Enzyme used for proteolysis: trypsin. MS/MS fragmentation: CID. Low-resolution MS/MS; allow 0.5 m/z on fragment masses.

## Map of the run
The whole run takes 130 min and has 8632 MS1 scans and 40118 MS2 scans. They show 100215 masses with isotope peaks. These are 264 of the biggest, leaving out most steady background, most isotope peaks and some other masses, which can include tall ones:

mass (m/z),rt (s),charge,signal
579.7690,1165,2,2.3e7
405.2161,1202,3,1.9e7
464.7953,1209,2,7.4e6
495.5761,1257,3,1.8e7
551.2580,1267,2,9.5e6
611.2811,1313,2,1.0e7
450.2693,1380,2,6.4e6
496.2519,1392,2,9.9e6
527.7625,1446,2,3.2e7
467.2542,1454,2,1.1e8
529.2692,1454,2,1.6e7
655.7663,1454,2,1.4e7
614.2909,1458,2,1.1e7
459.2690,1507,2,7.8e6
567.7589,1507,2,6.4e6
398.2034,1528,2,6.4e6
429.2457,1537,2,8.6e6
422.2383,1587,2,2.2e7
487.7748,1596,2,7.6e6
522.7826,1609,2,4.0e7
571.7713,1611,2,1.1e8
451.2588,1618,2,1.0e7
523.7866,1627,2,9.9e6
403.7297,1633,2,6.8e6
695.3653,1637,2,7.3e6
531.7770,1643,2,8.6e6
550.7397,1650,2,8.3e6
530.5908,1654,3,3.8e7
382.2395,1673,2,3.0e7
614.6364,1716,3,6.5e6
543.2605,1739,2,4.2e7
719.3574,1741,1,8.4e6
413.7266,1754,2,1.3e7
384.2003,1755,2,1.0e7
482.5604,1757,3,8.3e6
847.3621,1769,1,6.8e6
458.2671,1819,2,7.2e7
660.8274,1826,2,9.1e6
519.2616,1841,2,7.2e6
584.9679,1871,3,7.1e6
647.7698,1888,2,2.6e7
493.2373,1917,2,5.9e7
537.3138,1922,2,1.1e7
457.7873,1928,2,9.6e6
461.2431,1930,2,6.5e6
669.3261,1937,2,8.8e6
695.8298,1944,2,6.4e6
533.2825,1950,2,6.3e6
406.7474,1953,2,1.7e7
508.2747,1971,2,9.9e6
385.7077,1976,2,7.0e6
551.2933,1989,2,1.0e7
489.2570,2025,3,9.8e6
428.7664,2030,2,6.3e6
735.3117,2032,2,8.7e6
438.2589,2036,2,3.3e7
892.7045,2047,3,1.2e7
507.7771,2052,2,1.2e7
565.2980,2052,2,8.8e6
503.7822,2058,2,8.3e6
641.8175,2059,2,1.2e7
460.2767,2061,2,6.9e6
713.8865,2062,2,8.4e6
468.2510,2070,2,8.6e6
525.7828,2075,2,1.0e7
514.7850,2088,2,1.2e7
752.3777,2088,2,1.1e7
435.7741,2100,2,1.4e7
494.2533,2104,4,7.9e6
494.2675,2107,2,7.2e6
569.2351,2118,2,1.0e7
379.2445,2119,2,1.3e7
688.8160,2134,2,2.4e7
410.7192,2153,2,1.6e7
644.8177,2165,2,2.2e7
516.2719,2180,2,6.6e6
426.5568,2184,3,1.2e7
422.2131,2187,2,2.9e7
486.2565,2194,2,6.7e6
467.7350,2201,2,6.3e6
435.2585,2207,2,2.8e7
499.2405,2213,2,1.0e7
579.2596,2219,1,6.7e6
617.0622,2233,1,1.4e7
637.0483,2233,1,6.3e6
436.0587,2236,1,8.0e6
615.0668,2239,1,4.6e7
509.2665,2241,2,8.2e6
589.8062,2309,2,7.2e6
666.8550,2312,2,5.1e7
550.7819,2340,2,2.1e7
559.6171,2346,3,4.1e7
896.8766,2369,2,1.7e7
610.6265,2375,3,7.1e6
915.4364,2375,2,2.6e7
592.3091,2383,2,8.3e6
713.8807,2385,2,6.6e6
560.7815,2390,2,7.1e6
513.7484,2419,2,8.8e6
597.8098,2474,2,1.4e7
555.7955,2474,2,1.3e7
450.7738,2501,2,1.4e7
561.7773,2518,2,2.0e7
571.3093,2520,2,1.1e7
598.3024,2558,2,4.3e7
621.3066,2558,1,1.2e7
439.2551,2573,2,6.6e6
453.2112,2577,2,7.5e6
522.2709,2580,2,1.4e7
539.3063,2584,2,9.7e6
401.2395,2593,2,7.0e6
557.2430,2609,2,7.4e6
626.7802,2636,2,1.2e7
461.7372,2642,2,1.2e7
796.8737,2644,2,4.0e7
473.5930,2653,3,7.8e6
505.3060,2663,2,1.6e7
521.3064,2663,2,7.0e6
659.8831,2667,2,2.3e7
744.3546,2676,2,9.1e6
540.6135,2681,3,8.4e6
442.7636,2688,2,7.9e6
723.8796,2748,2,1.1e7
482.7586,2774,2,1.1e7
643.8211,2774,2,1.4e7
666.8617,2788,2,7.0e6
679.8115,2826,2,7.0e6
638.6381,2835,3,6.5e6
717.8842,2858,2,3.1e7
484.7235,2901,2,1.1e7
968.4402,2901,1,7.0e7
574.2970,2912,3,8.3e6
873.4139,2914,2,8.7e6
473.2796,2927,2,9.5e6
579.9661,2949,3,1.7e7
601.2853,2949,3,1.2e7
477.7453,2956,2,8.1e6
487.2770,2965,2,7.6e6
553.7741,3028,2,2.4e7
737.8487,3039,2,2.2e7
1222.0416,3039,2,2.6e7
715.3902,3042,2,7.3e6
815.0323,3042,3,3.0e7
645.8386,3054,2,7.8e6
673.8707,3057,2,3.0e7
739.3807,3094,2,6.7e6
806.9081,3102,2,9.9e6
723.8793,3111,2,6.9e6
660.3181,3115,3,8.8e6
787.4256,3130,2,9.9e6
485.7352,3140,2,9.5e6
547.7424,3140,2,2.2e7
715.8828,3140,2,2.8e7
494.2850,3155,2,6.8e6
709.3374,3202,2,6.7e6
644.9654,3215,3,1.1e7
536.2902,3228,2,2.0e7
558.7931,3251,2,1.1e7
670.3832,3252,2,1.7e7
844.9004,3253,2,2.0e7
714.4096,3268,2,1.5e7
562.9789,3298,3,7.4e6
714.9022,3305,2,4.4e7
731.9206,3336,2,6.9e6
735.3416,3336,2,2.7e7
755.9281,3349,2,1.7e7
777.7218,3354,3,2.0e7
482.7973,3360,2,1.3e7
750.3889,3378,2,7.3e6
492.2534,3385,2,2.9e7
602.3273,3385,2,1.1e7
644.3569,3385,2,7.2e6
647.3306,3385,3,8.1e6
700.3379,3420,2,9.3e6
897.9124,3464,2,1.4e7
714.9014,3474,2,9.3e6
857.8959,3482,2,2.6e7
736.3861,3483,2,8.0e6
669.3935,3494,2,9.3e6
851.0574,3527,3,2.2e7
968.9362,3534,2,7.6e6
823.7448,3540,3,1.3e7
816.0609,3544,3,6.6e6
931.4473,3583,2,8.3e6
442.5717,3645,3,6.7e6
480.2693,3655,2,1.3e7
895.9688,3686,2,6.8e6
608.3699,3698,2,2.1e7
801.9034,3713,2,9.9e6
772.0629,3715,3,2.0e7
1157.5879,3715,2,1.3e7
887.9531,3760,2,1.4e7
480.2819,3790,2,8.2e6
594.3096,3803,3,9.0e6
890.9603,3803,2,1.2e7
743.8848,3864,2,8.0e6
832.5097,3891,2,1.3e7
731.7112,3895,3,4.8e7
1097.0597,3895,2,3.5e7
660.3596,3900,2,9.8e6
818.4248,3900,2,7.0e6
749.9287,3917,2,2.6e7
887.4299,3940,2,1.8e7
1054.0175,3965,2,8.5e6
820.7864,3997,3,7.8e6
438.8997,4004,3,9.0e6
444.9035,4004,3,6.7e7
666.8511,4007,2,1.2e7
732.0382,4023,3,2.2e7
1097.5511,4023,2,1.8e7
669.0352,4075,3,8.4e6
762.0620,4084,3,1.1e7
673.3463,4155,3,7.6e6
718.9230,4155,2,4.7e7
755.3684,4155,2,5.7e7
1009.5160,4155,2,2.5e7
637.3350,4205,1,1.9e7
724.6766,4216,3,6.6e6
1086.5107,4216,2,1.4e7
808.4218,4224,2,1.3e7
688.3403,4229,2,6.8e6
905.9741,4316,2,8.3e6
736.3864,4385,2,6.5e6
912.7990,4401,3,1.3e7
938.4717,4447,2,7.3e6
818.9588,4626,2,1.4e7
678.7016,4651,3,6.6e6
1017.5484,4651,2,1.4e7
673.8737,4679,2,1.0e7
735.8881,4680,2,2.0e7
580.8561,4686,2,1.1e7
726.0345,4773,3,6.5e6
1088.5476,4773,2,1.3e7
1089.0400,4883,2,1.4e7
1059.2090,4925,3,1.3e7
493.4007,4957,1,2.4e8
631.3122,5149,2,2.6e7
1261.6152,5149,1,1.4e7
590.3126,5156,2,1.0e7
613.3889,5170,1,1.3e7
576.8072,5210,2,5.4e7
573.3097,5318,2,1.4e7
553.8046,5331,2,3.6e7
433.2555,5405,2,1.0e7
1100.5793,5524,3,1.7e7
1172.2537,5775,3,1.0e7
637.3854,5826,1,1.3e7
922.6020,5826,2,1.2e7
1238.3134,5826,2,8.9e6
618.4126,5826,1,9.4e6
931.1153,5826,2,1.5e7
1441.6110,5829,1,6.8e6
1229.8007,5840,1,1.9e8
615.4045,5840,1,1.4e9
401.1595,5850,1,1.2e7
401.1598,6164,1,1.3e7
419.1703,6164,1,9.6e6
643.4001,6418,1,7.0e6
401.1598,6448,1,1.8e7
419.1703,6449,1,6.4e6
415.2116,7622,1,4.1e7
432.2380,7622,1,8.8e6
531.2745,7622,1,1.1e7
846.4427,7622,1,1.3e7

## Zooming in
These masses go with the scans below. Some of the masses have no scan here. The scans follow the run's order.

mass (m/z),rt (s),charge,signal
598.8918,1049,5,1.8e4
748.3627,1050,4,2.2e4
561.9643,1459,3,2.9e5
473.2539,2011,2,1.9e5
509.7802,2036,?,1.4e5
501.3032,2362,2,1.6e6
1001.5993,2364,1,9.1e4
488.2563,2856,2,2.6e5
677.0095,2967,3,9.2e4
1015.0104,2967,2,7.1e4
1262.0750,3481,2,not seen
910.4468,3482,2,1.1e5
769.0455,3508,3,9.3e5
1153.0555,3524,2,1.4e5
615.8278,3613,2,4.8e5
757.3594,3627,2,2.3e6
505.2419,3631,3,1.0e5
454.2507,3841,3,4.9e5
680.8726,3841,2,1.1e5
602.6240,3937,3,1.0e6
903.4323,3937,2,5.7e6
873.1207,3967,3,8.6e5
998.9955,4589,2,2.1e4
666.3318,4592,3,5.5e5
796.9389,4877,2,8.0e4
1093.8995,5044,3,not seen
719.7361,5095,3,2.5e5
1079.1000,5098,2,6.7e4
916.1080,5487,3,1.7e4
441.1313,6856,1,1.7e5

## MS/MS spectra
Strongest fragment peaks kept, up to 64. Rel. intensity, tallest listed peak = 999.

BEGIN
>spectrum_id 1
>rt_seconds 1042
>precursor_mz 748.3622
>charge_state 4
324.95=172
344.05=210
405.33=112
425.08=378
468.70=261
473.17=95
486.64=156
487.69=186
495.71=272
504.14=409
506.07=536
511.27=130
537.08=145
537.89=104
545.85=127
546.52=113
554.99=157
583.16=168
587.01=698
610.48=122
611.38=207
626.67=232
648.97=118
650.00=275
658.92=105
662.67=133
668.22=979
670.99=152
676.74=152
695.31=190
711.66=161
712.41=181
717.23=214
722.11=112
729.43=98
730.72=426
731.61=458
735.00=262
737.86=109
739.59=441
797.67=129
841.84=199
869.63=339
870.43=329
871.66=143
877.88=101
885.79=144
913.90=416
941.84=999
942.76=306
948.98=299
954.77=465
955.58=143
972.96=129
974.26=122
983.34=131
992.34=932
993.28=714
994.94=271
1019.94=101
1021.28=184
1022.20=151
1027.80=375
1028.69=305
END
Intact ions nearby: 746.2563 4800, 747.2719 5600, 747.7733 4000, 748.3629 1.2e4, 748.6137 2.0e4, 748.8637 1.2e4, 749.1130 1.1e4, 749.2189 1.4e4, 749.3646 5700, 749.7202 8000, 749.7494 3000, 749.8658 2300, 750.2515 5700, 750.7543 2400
Identified fragments:
b9++ 468.70
b11++ 554.99
y19++ 913.90
y20++ 941.84
y21++ 992.34
y22++ 1027.80
Likeliest peptide: KGPKPADNQATGSGSTASDAKPSGQDTSTTK, probability 99%

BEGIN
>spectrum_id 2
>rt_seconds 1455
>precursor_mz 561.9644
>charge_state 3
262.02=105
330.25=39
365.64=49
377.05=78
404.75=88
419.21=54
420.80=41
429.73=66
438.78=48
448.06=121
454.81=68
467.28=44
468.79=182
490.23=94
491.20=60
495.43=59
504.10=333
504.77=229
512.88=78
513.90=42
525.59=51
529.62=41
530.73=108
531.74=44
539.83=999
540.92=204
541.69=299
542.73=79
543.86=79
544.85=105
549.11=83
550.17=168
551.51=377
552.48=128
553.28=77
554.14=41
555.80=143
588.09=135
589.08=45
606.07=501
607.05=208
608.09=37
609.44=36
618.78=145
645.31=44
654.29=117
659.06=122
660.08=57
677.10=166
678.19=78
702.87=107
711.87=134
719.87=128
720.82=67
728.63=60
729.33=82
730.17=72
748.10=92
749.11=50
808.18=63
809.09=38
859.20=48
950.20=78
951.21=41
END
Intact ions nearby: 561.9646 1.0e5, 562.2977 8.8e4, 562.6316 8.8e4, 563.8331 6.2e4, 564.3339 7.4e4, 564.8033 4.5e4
Identified fragments:
y2 262.02
y3 377.05
b9++ 404.75
y9++ 438.78
y4 448.06
b10++ 468.79
b11++ 504.10
b12-H2O++ 530.73
b12++ 539.83
y5 549.11
precursor-H2O+++ 555.80
y6-H2O 588.09
y6 606.07
y6 iso1 607.05
b14++ 618.78
b15++ 654.29
y7 677.10
y7 iso1 678.19
b16-H2O++ 702.87
b16++ 711.87
y16-H2O++ 719.87
y16++ 729.33
y8 748.10
y8 iso1 749.11
b9 808.18
b9 iso1 809.09
Likeliest peptide: KVPVGGQAAQAAGTADSR, probability 99%

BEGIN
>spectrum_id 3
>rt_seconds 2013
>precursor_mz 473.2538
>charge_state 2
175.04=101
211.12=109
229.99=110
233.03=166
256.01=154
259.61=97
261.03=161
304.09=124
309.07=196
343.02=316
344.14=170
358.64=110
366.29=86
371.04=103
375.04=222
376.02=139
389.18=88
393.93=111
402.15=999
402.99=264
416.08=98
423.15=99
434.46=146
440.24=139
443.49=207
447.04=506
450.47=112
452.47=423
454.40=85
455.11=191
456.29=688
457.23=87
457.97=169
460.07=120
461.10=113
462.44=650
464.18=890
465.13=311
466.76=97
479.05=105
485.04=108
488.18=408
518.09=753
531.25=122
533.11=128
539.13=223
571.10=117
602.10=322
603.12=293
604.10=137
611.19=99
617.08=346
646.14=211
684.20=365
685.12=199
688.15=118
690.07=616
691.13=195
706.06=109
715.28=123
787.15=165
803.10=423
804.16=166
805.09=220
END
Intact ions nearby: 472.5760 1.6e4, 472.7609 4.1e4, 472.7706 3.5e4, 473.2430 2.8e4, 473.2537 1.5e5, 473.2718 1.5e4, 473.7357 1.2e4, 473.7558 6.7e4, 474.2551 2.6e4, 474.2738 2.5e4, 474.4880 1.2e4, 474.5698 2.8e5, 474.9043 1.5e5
Identified fragments:
y1 175.04
b3 256.01
y2 304.09
b4 343.02
y3 375.04
y7++ 402.15
b5 457.97
precursor-H2O++ 464.18
y4 488.18
b6 571.10
y5 603.12
y5 iso1 604.10
y6 690.07
y6 iso1 691.13
y7 803.10
y7 iso1 804.16
Likeliest peptide: AALSDLAER, probability 99%

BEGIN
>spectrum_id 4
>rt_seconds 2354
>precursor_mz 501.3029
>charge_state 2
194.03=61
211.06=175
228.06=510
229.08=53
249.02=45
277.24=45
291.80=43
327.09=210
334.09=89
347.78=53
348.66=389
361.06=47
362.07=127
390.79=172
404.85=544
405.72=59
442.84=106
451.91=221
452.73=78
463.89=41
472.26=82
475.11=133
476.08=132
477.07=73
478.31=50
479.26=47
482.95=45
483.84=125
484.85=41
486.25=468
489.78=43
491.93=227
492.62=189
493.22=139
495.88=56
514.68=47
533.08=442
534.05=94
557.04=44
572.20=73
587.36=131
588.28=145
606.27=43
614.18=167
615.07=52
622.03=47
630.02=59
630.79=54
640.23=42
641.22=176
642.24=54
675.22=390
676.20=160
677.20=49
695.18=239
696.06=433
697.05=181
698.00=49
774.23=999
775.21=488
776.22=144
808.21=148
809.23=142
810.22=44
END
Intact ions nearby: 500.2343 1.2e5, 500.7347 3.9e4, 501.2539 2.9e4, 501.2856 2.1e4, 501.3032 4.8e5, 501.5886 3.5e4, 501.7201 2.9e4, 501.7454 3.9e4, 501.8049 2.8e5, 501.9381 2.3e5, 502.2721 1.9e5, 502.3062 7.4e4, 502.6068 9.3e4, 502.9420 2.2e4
Identified fragments:
b2-NH3 211.06
b2 228.06
b3 327.09
y4 362.07
y9++ 451.91
y5 475.11
y6 588.28
b6 640.23
y7 675.22
y7 iso1 676.20
y8 774.23
y8 iso1 775.21
Likeliest peptide: VQVSLLGSAK, probability 99%

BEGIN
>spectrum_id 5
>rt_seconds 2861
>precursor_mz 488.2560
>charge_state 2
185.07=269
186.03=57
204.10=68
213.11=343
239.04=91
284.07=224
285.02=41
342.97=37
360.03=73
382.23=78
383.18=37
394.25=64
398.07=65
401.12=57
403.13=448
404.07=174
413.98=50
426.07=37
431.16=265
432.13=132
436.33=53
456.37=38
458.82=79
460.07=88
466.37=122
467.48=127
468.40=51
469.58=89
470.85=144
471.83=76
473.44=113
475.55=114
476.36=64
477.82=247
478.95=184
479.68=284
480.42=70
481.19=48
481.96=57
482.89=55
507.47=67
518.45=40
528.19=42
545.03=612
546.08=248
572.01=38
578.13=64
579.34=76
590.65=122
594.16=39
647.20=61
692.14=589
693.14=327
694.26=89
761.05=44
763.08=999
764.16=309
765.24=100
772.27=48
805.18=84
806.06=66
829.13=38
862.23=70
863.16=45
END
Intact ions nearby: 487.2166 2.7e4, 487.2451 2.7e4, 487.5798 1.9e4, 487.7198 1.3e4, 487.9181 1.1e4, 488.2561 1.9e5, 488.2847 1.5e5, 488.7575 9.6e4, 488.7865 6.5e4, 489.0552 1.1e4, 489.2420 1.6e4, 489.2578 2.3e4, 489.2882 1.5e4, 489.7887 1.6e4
Identified fragments:
a2 185.07
b2 213.11
b3 or y2 284.07
y3 398.07
b4 431.16
y4 545.03
y4 iso1 546.08
b5 578.13
y5 692.14
y5 iso1 693.14
y6 763.08
y6 iso1 764.16
y7 862.23
y7 iso1 863.16
Likeliest peptide: LVAFFNHQ, probability 99%

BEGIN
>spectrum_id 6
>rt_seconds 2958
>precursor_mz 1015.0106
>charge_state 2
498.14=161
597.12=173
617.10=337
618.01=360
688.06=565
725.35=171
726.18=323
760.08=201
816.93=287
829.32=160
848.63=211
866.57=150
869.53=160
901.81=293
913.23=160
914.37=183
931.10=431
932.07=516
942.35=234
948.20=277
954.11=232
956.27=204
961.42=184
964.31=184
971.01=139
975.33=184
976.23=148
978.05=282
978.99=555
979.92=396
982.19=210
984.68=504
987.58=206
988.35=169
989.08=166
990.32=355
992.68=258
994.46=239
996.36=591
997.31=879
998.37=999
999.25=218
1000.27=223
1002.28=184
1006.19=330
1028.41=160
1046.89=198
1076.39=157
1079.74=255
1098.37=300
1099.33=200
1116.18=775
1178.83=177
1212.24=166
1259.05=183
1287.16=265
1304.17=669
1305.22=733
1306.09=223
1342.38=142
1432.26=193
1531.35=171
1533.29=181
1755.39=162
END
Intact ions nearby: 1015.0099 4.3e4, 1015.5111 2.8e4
Identified fragments:
b5 498.14
b6 597.12
y5 617.10
y6 688.06
y17++ 901.81
b9 913.23
y8 931.10
y9 1002.28
precursor-H2O++ 1006.19
b11 1098.37
b11 iso1 1099.33
y10 1116.18
b12 1212.24
y12 1304.17
y13 1432.26
y14 1531.35
Likeliest peptide: ILTAVVQGMNANEANNDVR, probability 99%

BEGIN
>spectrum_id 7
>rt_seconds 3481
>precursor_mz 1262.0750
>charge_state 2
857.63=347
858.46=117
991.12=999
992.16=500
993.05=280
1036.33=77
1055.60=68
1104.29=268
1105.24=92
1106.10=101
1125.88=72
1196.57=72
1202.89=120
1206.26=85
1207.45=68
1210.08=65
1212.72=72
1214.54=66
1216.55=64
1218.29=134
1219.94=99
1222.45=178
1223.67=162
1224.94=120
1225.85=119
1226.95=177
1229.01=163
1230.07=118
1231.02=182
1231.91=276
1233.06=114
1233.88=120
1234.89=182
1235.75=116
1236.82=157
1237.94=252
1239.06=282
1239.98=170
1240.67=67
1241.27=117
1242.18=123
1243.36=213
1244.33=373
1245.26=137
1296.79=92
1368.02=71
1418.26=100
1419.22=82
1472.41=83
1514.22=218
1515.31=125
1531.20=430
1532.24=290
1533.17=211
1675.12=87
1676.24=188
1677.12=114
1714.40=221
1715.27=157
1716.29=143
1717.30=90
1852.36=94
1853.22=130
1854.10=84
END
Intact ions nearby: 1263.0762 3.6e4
Identified fragments: none made
Likeliest peptide: no confident match

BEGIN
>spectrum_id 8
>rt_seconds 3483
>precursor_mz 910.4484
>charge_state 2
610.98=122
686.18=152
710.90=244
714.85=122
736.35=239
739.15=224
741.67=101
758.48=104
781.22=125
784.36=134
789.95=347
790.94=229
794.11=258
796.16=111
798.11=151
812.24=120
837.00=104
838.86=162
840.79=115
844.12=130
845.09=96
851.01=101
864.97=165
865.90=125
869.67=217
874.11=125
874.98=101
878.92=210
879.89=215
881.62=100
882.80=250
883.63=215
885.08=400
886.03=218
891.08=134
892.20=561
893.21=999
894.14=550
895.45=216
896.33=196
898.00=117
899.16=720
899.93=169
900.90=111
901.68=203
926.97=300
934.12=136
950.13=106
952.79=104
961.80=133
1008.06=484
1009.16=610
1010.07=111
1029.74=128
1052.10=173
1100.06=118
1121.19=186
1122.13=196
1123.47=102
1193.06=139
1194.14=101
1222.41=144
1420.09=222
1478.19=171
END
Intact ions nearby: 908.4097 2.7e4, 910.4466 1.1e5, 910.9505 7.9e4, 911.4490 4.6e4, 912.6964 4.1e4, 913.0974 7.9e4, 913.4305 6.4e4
Identified fragments:
y12++ 710.90
y14++ 789.95
y7 893.21
y7 iso1 894.14
precursor-H2O++ 901.68
y8 1008.06
y10 1222.41
Likeliest peptide: AGITGPTTIDPNADYWK, probability 99%

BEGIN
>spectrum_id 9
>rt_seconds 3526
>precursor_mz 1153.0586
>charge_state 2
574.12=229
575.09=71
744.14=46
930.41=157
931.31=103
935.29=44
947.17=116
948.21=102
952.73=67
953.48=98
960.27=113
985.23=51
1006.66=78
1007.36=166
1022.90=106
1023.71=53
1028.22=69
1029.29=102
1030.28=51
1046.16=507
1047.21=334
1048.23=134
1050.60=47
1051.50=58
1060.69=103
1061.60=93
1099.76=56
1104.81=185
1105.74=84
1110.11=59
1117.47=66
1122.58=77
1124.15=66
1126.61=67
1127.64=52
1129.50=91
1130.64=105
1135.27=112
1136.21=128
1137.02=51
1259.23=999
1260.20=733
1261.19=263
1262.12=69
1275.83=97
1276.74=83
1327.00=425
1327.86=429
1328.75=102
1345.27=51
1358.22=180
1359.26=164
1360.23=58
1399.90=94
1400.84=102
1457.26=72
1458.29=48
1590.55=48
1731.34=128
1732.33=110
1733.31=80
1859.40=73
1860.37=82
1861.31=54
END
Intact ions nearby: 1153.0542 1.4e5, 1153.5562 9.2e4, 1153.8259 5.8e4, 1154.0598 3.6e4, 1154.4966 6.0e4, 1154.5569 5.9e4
Identified fragments:
y5 574.12
y5 iso1 575.09
y7 744.14
y18++ 930.41
b9 947.17
y9 960.27
y19-H2O++ 985.23
y20++ 1022.90
b10-H2O 1028.22
b10-NH3 1029.29
b10-NH3 iso1 1030.28
b10 1046.16
b10 iso1 1047.21
y12 1259.23
y12 iso1 1260.20
b13 1345.27
y13 1358.22
y13 iso1 1359.26
y14 1457.26
y14 iso1 1458.29
a16 1590.55
b17 1731.34
b17 iso1 1732.33
y18 1859.40
y18 iso1 1860.37
Likeliest peptide: LFGQPSSMVVPSDSEGLPSDQK, probability 75%

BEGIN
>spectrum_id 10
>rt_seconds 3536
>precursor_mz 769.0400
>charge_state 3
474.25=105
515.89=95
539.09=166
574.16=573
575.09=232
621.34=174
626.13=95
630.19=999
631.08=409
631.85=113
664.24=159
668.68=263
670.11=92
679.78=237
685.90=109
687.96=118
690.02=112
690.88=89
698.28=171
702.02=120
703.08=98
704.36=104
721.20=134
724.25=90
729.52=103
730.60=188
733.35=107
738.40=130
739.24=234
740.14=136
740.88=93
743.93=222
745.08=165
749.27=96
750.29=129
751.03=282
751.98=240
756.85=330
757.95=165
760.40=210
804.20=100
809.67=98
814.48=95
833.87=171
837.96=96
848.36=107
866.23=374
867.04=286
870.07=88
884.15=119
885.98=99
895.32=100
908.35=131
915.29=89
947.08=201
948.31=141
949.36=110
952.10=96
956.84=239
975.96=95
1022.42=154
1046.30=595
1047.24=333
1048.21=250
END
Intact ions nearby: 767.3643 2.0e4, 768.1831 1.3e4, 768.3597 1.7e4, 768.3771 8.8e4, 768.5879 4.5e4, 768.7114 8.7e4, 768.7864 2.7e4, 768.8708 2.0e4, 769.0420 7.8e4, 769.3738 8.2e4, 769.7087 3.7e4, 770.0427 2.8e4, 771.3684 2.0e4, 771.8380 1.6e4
Identified fragments:
y5 574.16
y5 iso1 575.09
b6 or y12++ 630.19
y13++ 679.78
b16++ 809.67
b17++ 866.23
b10 1046.30
b10 iso1 1047.24
Likeliest peptide: LFGQPSSMVVPSDSEGLPSDQK, probability 45%

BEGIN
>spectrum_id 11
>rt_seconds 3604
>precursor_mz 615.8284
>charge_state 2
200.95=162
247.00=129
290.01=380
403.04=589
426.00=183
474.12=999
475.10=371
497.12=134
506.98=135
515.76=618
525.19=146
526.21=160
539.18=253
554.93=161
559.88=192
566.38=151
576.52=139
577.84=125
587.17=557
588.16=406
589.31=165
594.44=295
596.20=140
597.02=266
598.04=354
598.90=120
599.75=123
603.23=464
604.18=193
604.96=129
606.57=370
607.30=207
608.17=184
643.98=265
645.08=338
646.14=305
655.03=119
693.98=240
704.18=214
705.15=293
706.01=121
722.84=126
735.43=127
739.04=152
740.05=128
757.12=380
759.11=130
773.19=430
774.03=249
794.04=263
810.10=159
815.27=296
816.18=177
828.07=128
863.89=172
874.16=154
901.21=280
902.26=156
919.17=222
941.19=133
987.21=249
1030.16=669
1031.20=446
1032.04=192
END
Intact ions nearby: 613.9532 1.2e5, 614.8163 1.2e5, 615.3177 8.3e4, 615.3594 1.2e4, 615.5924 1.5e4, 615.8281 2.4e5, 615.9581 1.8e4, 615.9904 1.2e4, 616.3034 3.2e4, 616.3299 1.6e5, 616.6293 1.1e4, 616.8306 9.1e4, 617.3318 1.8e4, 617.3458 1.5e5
Identified fragments:
b2 200.95
y2 290.01
y3 403.04
y4 474.12
y4 iso1 475.10
y8++ 515.76
y5 587.17
precursor-H2O++ 606.57
b5 643.98
b6 757.12
y6 773.19
y6 iso1 774.03
b7-H2O 810.10
b7 828.07
y7 901.21
y7 iso1 902.26
b8 941.19
y8 1030.16
y8 iso1 1031.20
Likeliest peptide: TVEQWLALDR, probability 99%

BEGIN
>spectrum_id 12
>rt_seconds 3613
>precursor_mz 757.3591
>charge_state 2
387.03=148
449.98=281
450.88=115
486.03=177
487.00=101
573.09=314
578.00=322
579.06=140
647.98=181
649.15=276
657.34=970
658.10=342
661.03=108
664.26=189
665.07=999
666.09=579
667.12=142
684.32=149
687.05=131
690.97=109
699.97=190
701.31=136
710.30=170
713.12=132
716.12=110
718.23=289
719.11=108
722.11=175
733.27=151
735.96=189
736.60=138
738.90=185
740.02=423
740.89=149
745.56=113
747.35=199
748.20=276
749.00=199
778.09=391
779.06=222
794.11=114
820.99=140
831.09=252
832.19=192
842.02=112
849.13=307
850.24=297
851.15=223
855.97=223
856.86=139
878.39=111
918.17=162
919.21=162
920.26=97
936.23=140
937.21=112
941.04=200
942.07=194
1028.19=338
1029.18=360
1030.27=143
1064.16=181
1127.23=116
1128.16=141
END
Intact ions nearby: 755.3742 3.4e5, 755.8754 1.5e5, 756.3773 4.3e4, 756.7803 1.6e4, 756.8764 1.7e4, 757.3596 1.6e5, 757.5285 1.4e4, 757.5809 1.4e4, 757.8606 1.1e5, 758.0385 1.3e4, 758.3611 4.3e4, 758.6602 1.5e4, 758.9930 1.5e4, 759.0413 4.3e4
Identified fragments:
b3 387.03
y3 449.98
y3 iso1 450.88
b4 486.03
b5 573.09
y4 578.00
y4 iso1 579.06
y10++ 657.34
y5 665.07
b6-H2O 718.23
b6-H2O iso1 719.11
precursor-H2O++ 748.20
y6 778.09
y6 iso1 779.06
b7 849.13
b8-H2O 918.17
b8 936.23
y8 1028.19
y9 1127.23
Likeliest peptide: SIWVSYLSQC(+57.02)DR, probability 99%

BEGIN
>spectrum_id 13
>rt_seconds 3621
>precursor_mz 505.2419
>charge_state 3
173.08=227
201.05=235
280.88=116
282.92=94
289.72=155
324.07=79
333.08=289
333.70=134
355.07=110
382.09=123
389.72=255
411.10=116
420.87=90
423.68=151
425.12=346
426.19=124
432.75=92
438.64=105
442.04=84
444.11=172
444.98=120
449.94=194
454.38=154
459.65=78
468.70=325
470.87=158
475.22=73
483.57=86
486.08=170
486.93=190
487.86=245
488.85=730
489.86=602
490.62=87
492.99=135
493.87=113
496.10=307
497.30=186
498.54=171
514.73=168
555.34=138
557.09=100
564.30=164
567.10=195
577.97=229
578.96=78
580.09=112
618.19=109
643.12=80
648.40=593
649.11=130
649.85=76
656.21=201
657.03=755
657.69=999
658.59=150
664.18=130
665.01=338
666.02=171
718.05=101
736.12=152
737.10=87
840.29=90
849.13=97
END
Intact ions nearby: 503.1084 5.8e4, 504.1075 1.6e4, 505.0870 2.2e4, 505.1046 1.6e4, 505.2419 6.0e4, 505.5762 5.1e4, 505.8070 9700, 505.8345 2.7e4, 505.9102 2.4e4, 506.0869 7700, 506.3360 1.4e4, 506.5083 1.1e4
Same neutral mass as scan 12, in a different charge state and at about the same time. Shared peaks include that scan's b4, b7, y3, y4, y5 and y10++.
Identified fragments:
b2 201.05
y5-H2O++ 324.07
y6++ 389.72
b7++ 425.12
y3 449.94
b8-H2O++ 459.65
b8++ 468.70
b4 486.08
y8++ 514.73
y9++ 564.30
y4 577.97
y4 iso1 578.96
y10++ 657.69
y5 665.01
y5 iso1 666.02
b6 736.12
b6 iso1 737.10
b7 849.13
Likeliest peptide: SIWVSYLSQC(+57.02)DR, probability 99%

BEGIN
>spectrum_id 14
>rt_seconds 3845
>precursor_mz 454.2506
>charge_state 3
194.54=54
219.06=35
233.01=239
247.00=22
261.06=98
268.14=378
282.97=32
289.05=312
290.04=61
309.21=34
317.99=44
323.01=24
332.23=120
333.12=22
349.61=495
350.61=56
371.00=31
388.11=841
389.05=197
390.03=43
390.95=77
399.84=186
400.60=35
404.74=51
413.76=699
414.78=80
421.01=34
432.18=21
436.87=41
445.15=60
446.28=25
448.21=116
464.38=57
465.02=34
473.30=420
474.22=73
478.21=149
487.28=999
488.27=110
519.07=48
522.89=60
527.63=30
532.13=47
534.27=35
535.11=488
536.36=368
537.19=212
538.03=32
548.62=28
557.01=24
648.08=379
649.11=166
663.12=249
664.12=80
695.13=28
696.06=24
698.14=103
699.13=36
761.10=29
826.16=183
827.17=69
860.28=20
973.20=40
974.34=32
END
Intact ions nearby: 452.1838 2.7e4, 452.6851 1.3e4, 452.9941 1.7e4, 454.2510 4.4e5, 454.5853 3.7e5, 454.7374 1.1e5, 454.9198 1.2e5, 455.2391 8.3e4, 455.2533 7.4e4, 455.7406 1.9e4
Identified fragments:
b5++ or y4++ 268.14
y2 289.05
b6++ 332.23
y5++ 349.61
y3-NH3 371.00
y3 388.11
y3 iso1 389.05
b7++ 413.76
b4 421.01
precursor-H2O+++ 448.21
b8-H2O++ 478.21
b8++ 487.28
b5 534.27
y4 535.11
b9++ 536.36
b6 663.12
b6 iso1 664.12
y5 698.14
y5 iso1 699.13
b7 826.16
b8 973.20
b8 iso1 974.34
Likeliest peptide: GLHLLEYFVNR, probability 99%

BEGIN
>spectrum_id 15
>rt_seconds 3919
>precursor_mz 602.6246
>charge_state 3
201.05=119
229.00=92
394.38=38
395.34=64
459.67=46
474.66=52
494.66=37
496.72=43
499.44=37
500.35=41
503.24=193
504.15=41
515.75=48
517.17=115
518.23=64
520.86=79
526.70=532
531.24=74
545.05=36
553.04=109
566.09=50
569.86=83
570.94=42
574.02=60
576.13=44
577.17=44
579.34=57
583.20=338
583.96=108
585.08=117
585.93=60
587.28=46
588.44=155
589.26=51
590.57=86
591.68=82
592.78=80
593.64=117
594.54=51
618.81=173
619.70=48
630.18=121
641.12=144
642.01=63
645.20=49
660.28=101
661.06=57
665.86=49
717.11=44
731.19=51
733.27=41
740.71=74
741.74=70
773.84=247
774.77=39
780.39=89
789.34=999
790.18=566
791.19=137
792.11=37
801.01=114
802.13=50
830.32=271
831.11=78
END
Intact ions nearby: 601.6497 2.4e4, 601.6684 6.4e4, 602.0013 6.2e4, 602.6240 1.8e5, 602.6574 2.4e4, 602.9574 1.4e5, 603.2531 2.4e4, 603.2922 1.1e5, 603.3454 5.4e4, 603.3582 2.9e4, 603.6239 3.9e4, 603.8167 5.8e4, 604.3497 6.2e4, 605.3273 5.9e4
Identified fragments:
a2 201.05
b2 229.00
y8++ 459.67
y9++ 503.24
y5 517.17
y10++ 583.20
b10++ 588.44
y11++ 618.81
y6 630.18
b6 641.12
b6 iso1 642.01
y13++ 740.71
b14++ 773.84
y14-H2O++ 780.39
y14++ 789.34
b7 801.01
b7 iso1 802.13
b15++ 830.32
Likeliest peptide: DLPPFAC(+57.02)SQC(+57.02)LDAAIK, probability 99%

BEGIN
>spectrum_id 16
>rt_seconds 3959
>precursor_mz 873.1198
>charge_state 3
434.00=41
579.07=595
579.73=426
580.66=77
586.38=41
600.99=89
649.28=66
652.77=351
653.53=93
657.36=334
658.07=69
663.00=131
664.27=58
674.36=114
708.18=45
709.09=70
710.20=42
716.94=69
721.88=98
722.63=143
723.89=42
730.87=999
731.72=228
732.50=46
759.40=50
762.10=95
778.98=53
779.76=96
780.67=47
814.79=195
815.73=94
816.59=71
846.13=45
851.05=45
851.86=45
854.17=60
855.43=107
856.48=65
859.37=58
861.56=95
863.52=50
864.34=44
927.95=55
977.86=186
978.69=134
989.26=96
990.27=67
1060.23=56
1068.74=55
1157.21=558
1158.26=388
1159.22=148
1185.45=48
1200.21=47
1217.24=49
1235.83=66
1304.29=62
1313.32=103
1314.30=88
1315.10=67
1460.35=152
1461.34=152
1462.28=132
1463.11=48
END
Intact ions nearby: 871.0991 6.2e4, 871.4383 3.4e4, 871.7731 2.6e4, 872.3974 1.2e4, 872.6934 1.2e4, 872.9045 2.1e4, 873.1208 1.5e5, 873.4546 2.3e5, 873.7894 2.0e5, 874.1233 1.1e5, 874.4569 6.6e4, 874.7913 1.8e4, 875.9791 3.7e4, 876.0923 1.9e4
Identified fragments: none made
Likeliest peptide: no peptide assigned

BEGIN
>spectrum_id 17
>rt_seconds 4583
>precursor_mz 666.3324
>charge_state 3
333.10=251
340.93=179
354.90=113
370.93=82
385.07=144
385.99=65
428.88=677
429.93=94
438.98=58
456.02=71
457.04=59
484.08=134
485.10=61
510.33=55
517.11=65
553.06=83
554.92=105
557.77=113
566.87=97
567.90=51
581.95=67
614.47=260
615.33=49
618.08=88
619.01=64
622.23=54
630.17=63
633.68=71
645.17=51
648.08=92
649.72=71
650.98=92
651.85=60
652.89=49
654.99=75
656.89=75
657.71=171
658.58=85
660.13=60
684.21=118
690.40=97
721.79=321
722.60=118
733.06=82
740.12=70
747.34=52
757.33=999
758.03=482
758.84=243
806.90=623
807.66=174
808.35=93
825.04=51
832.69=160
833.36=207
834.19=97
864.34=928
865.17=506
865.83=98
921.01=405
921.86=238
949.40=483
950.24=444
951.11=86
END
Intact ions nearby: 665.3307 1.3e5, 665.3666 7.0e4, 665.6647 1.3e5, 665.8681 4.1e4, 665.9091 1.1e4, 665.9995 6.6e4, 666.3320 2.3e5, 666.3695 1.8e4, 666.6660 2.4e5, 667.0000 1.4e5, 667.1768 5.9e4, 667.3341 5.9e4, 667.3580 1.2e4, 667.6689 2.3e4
Identified fragments:
y2 333.10
b4 385.07
b5 484.08
y9++ 557.77
y16+++ 614.47
y5 618.08
y11++ 657.71
b7 684.21
b13++ 690.40
y12++ 721.79
y13++ 757.33
y14++ 806.90
b16++ 832.69
y7 or y15++ 864.34
y16++ 921.01
y17++ 949.40
Likeliest peptide: VGLDVAEAQHLMDGLDWK, probability 99%

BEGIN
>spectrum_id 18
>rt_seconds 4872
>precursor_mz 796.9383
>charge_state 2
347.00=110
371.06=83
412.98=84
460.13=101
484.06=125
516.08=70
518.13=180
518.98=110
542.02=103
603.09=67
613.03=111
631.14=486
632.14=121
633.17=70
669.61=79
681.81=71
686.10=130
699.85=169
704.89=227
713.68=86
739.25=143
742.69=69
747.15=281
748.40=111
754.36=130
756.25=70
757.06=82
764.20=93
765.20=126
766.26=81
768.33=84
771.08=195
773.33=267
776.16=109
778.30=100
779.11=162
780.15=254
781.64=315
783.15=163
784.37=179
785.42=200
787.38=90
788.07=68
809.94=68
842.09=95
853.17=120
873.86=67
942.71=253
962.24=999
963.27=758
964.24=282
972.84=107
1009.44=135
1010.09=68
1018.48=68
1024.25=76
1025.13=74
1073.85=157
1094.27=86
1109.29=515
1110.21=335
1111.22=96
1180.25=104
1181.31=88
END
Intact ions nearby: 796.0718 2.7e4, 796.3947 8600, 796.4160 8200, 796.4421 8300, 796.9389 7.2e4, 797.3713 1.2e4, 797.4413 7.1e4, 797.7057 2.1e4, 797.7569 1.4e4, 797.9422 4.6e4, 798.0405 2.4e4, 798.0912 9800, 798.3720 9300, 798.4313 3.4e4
Identified fragments: none made
Likeliest peptide: not identified

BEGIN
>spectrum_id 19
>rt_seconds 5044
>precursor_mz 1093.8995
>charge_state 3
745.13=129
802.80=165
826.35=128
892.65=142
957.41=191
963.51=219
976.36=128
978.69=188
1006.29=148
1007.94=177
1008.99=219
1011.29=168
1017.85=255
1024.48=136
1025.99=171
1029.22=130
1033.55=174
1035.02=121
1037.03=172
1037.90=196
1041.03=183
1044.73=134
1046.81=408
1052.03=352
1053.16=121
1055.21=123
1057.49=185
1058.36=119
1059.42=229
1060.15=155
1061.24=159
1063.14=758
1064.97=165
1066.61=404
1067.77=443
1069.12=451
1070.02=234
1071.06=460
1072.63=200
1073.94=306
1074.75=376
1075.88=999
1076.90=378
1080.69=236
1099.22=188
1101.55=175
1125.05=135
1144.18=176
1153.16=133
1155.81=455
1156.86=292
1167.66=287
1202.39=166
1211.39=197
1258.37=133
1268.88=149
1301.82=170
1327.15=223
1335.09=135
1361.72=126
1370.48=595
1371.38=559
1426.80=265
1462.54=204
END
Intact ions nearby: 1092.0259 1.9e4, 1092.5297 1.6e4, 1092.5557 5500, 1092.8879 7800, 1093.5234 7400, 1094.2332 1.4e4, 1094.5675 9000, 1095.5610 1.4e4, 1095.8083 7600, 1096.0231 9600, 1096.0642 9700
Identified fragments:
b10-H2O 1066.61
b19++ 1099.22
y20++ 1155.81
y24++ 1370.48
y25++ or a13 1426.80
y26++ 1462.54
Likeliest peptide: NLQAISNDLDPLC(+57.02)SYHILEPSLYAPIPPK isolated at M+1, probability 50%

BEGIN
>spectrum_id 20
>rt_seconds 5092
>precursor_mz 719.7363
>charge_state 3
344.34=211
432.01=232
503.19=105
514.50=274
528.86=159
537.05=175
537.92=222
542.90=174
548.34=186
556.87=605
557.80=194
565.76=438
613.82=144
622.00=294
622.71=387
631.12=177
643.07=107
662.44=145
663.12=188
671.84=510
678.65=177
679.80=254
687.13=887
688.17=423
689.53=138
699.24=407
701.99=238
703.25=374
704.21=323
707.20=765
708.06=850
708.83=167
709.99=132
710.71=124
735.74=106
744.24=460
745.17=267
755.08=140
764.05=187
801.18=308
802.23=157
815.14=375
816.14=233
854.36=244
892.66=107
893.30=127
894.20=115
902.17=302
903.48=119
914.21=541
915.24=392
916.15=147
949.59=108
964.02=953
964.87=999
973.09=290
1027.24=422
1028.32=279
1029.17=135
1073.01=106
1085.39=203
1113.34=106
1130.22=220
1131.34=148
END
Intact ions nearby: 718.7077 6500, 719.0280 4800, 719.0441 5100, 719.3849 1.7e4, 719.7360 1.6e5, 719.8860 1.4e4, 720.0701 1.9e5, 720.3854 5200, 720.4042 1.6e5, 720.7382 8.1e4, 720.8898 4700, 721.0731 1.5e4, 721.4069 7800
Identified fragments:
y4 432.01
y11++ 537.05
b11++ 542.90
y12++ 565.76
y13++ 622.71
b6 631.12
y14++ 671.84
b14++ 678.65
y7 687.13
y7 iso1 688.17
y15++ 707.20
b15++ 735.74
b7 744.24
b7 iso1 745.17
y8 801.18
y8 iso1 802.23
b8 815.14
b8 iso1 816.14
b18-H2O++ 854.36
y9 902.17
b9 914.21
b9 iso1 915.24
b20++ 949.59
y20++ 973.09
y12 1130.22
y12 iso1 1131.34
Likeliest peptide: IVAAYLLAVLGGNTNPSAGDLK, probability 99%

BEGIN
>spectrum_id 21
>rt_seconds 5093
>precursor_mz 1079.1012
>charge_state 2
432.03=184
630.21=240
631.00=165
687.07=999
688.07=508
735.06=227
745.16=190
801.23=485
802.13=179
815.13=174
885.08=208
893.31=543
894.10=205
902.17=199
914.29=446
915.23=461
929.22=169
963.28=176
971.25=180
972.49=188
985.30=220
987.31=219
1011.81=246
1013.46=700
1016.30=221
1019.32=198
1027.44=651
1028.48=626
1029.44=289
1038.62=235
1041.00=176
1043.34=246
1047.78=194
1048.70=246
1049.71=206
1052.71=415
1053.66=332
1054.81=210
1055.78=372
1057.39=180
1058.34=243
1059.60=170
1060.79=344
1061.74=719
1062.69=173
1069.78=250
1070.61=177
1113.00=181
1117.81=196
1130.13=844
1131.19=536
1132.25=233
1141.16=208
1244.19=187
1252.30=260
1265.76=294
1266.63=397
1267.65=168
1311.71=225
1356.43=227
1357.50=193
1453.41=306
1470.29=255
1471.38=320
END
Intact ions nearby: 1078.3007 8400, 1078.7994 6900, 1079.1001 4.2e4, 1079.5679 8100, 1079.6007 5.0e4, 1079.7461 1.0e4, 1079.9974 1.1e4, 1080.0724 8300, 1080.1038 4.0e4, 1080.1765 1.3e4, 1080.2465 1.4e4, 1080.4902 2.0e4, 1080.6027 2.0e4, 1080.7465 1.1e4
Same neutral mass as scan 20, in a different charge state and at about the same time. The peaks in common include scan 20's b8, b9, y4, y7, y8, y9 and y12.
Identified fragments:
y4 432.03
y7 687.07
y7 iso1 688.07
y8 801.23
y8 iso1 802.13
b8 815.13
y9 902.17
b9 914.29
y10 1016.30
b10 1027.44
precursor-H2O++ 1069.78
y12 1130.13
y12 iso1 1131.19
b14 1356.43
b14 iso1 1357.50
Likeliest peptide: IVAAYLLAVLGGNTNPSAGDLK, probability 90%

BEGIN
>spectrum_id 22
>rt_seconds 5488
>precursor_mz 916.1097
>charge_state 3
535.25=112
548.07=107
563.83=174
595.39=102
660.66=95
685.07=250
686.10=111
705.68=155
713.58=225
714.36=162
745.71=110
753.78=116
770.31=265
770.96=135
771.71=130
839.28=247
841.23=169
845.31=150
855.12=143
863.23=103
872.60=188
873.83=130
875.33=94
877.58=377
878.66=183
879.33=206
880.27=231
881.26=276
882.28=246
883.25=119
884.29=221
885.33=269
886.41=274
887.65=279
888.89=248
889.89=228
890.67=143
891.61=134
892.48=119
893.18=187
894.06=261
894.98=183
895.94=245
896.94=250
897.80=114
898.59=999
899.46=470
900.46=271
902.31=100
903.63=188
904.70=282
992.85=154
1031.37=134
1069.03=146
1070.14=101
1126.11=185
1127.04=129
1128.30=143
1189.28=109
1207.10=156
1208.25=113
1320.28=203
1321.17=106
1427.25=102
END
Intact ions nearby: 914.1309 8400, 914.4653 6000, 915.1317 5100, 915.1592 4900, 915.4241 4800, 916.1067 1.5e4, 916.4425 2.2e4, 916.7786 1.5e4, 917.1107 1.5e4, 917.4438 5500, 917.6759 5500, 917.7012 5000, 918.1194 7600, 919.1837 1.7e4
Identified fragments:
b10++ or b5 548.07
y13++ 770.31
y7 841.23
y15++ 877.58
Likeliest peptide: FSEALDTTKTIIWNGPMGVFEFDK, probability 25%

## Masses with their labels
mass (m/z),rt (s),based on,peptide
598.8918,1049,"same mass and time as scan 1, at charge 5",KGPKPADNQATGSGSTASDAKPSGQDTSTTK
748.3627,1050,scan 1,KGPKPADNQATGSGSTASDAKPSGQDTSTTK
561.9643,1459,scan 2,KVPVGGQAAQAAGTADSR
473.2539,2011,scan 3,AALSDLAER
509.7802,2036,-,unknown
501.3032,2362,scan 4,VQVSLLGSAK
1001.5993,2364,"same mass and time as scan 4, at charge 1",VQVSLLGSAK
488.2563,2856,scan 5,LVAFFNHQ
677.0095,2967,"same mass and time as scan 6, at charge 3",ILTAVVQGMNANEANNDVR
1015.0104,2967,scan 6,ILTAVVQGMNANEANNDVR
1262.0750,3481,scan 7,unknown
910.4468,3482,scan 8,AGITGPTTIDPNADYWK
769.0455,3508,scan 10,LFGQPSSMVVPSDSEGLPSDQK (only a guess)
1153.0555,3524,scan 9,LFGQPSSMVVPSDSEGLPSDQK (uncertain)
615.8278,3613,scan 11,TVEQWLALDR
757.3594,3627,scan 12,SIWVSYLSQC(+57.02)DR
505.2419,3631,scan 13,SIWVSYLSQC(+57.02)DR
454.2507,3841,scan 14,GLHLLEYFVNR
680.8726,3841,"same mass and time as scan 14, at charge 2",GLHLLEYFVNR
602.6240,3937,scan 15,DLPPFAC(+57.02)SQC(+57.02)LDAAIK
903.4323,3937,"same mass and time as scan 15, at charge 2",DLPPFAC(+57.02)SQC(+57.02)LDAAIK
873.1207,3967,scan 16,unknown
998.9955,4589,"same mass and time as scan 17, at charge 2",VGLDVAEAQHLMDGLDWK
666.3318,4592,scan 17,VGLDVAEAQHLMDGLDWK
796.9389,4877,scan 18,unknown
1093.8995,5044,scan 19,NLQAISNDLDPLC(+57.02)SYHILEPSLYAPIPPK isolated at M+1 (only a guess)
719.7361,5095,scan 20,IVAAYLLAVLGGNTNPSAGDLK
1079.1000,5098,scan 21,IVAAYLLAVLGGNTNPSAGDLK
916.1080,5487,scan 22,FSEALDTTKTIIWNGPMGVFEFDK (only a guess)
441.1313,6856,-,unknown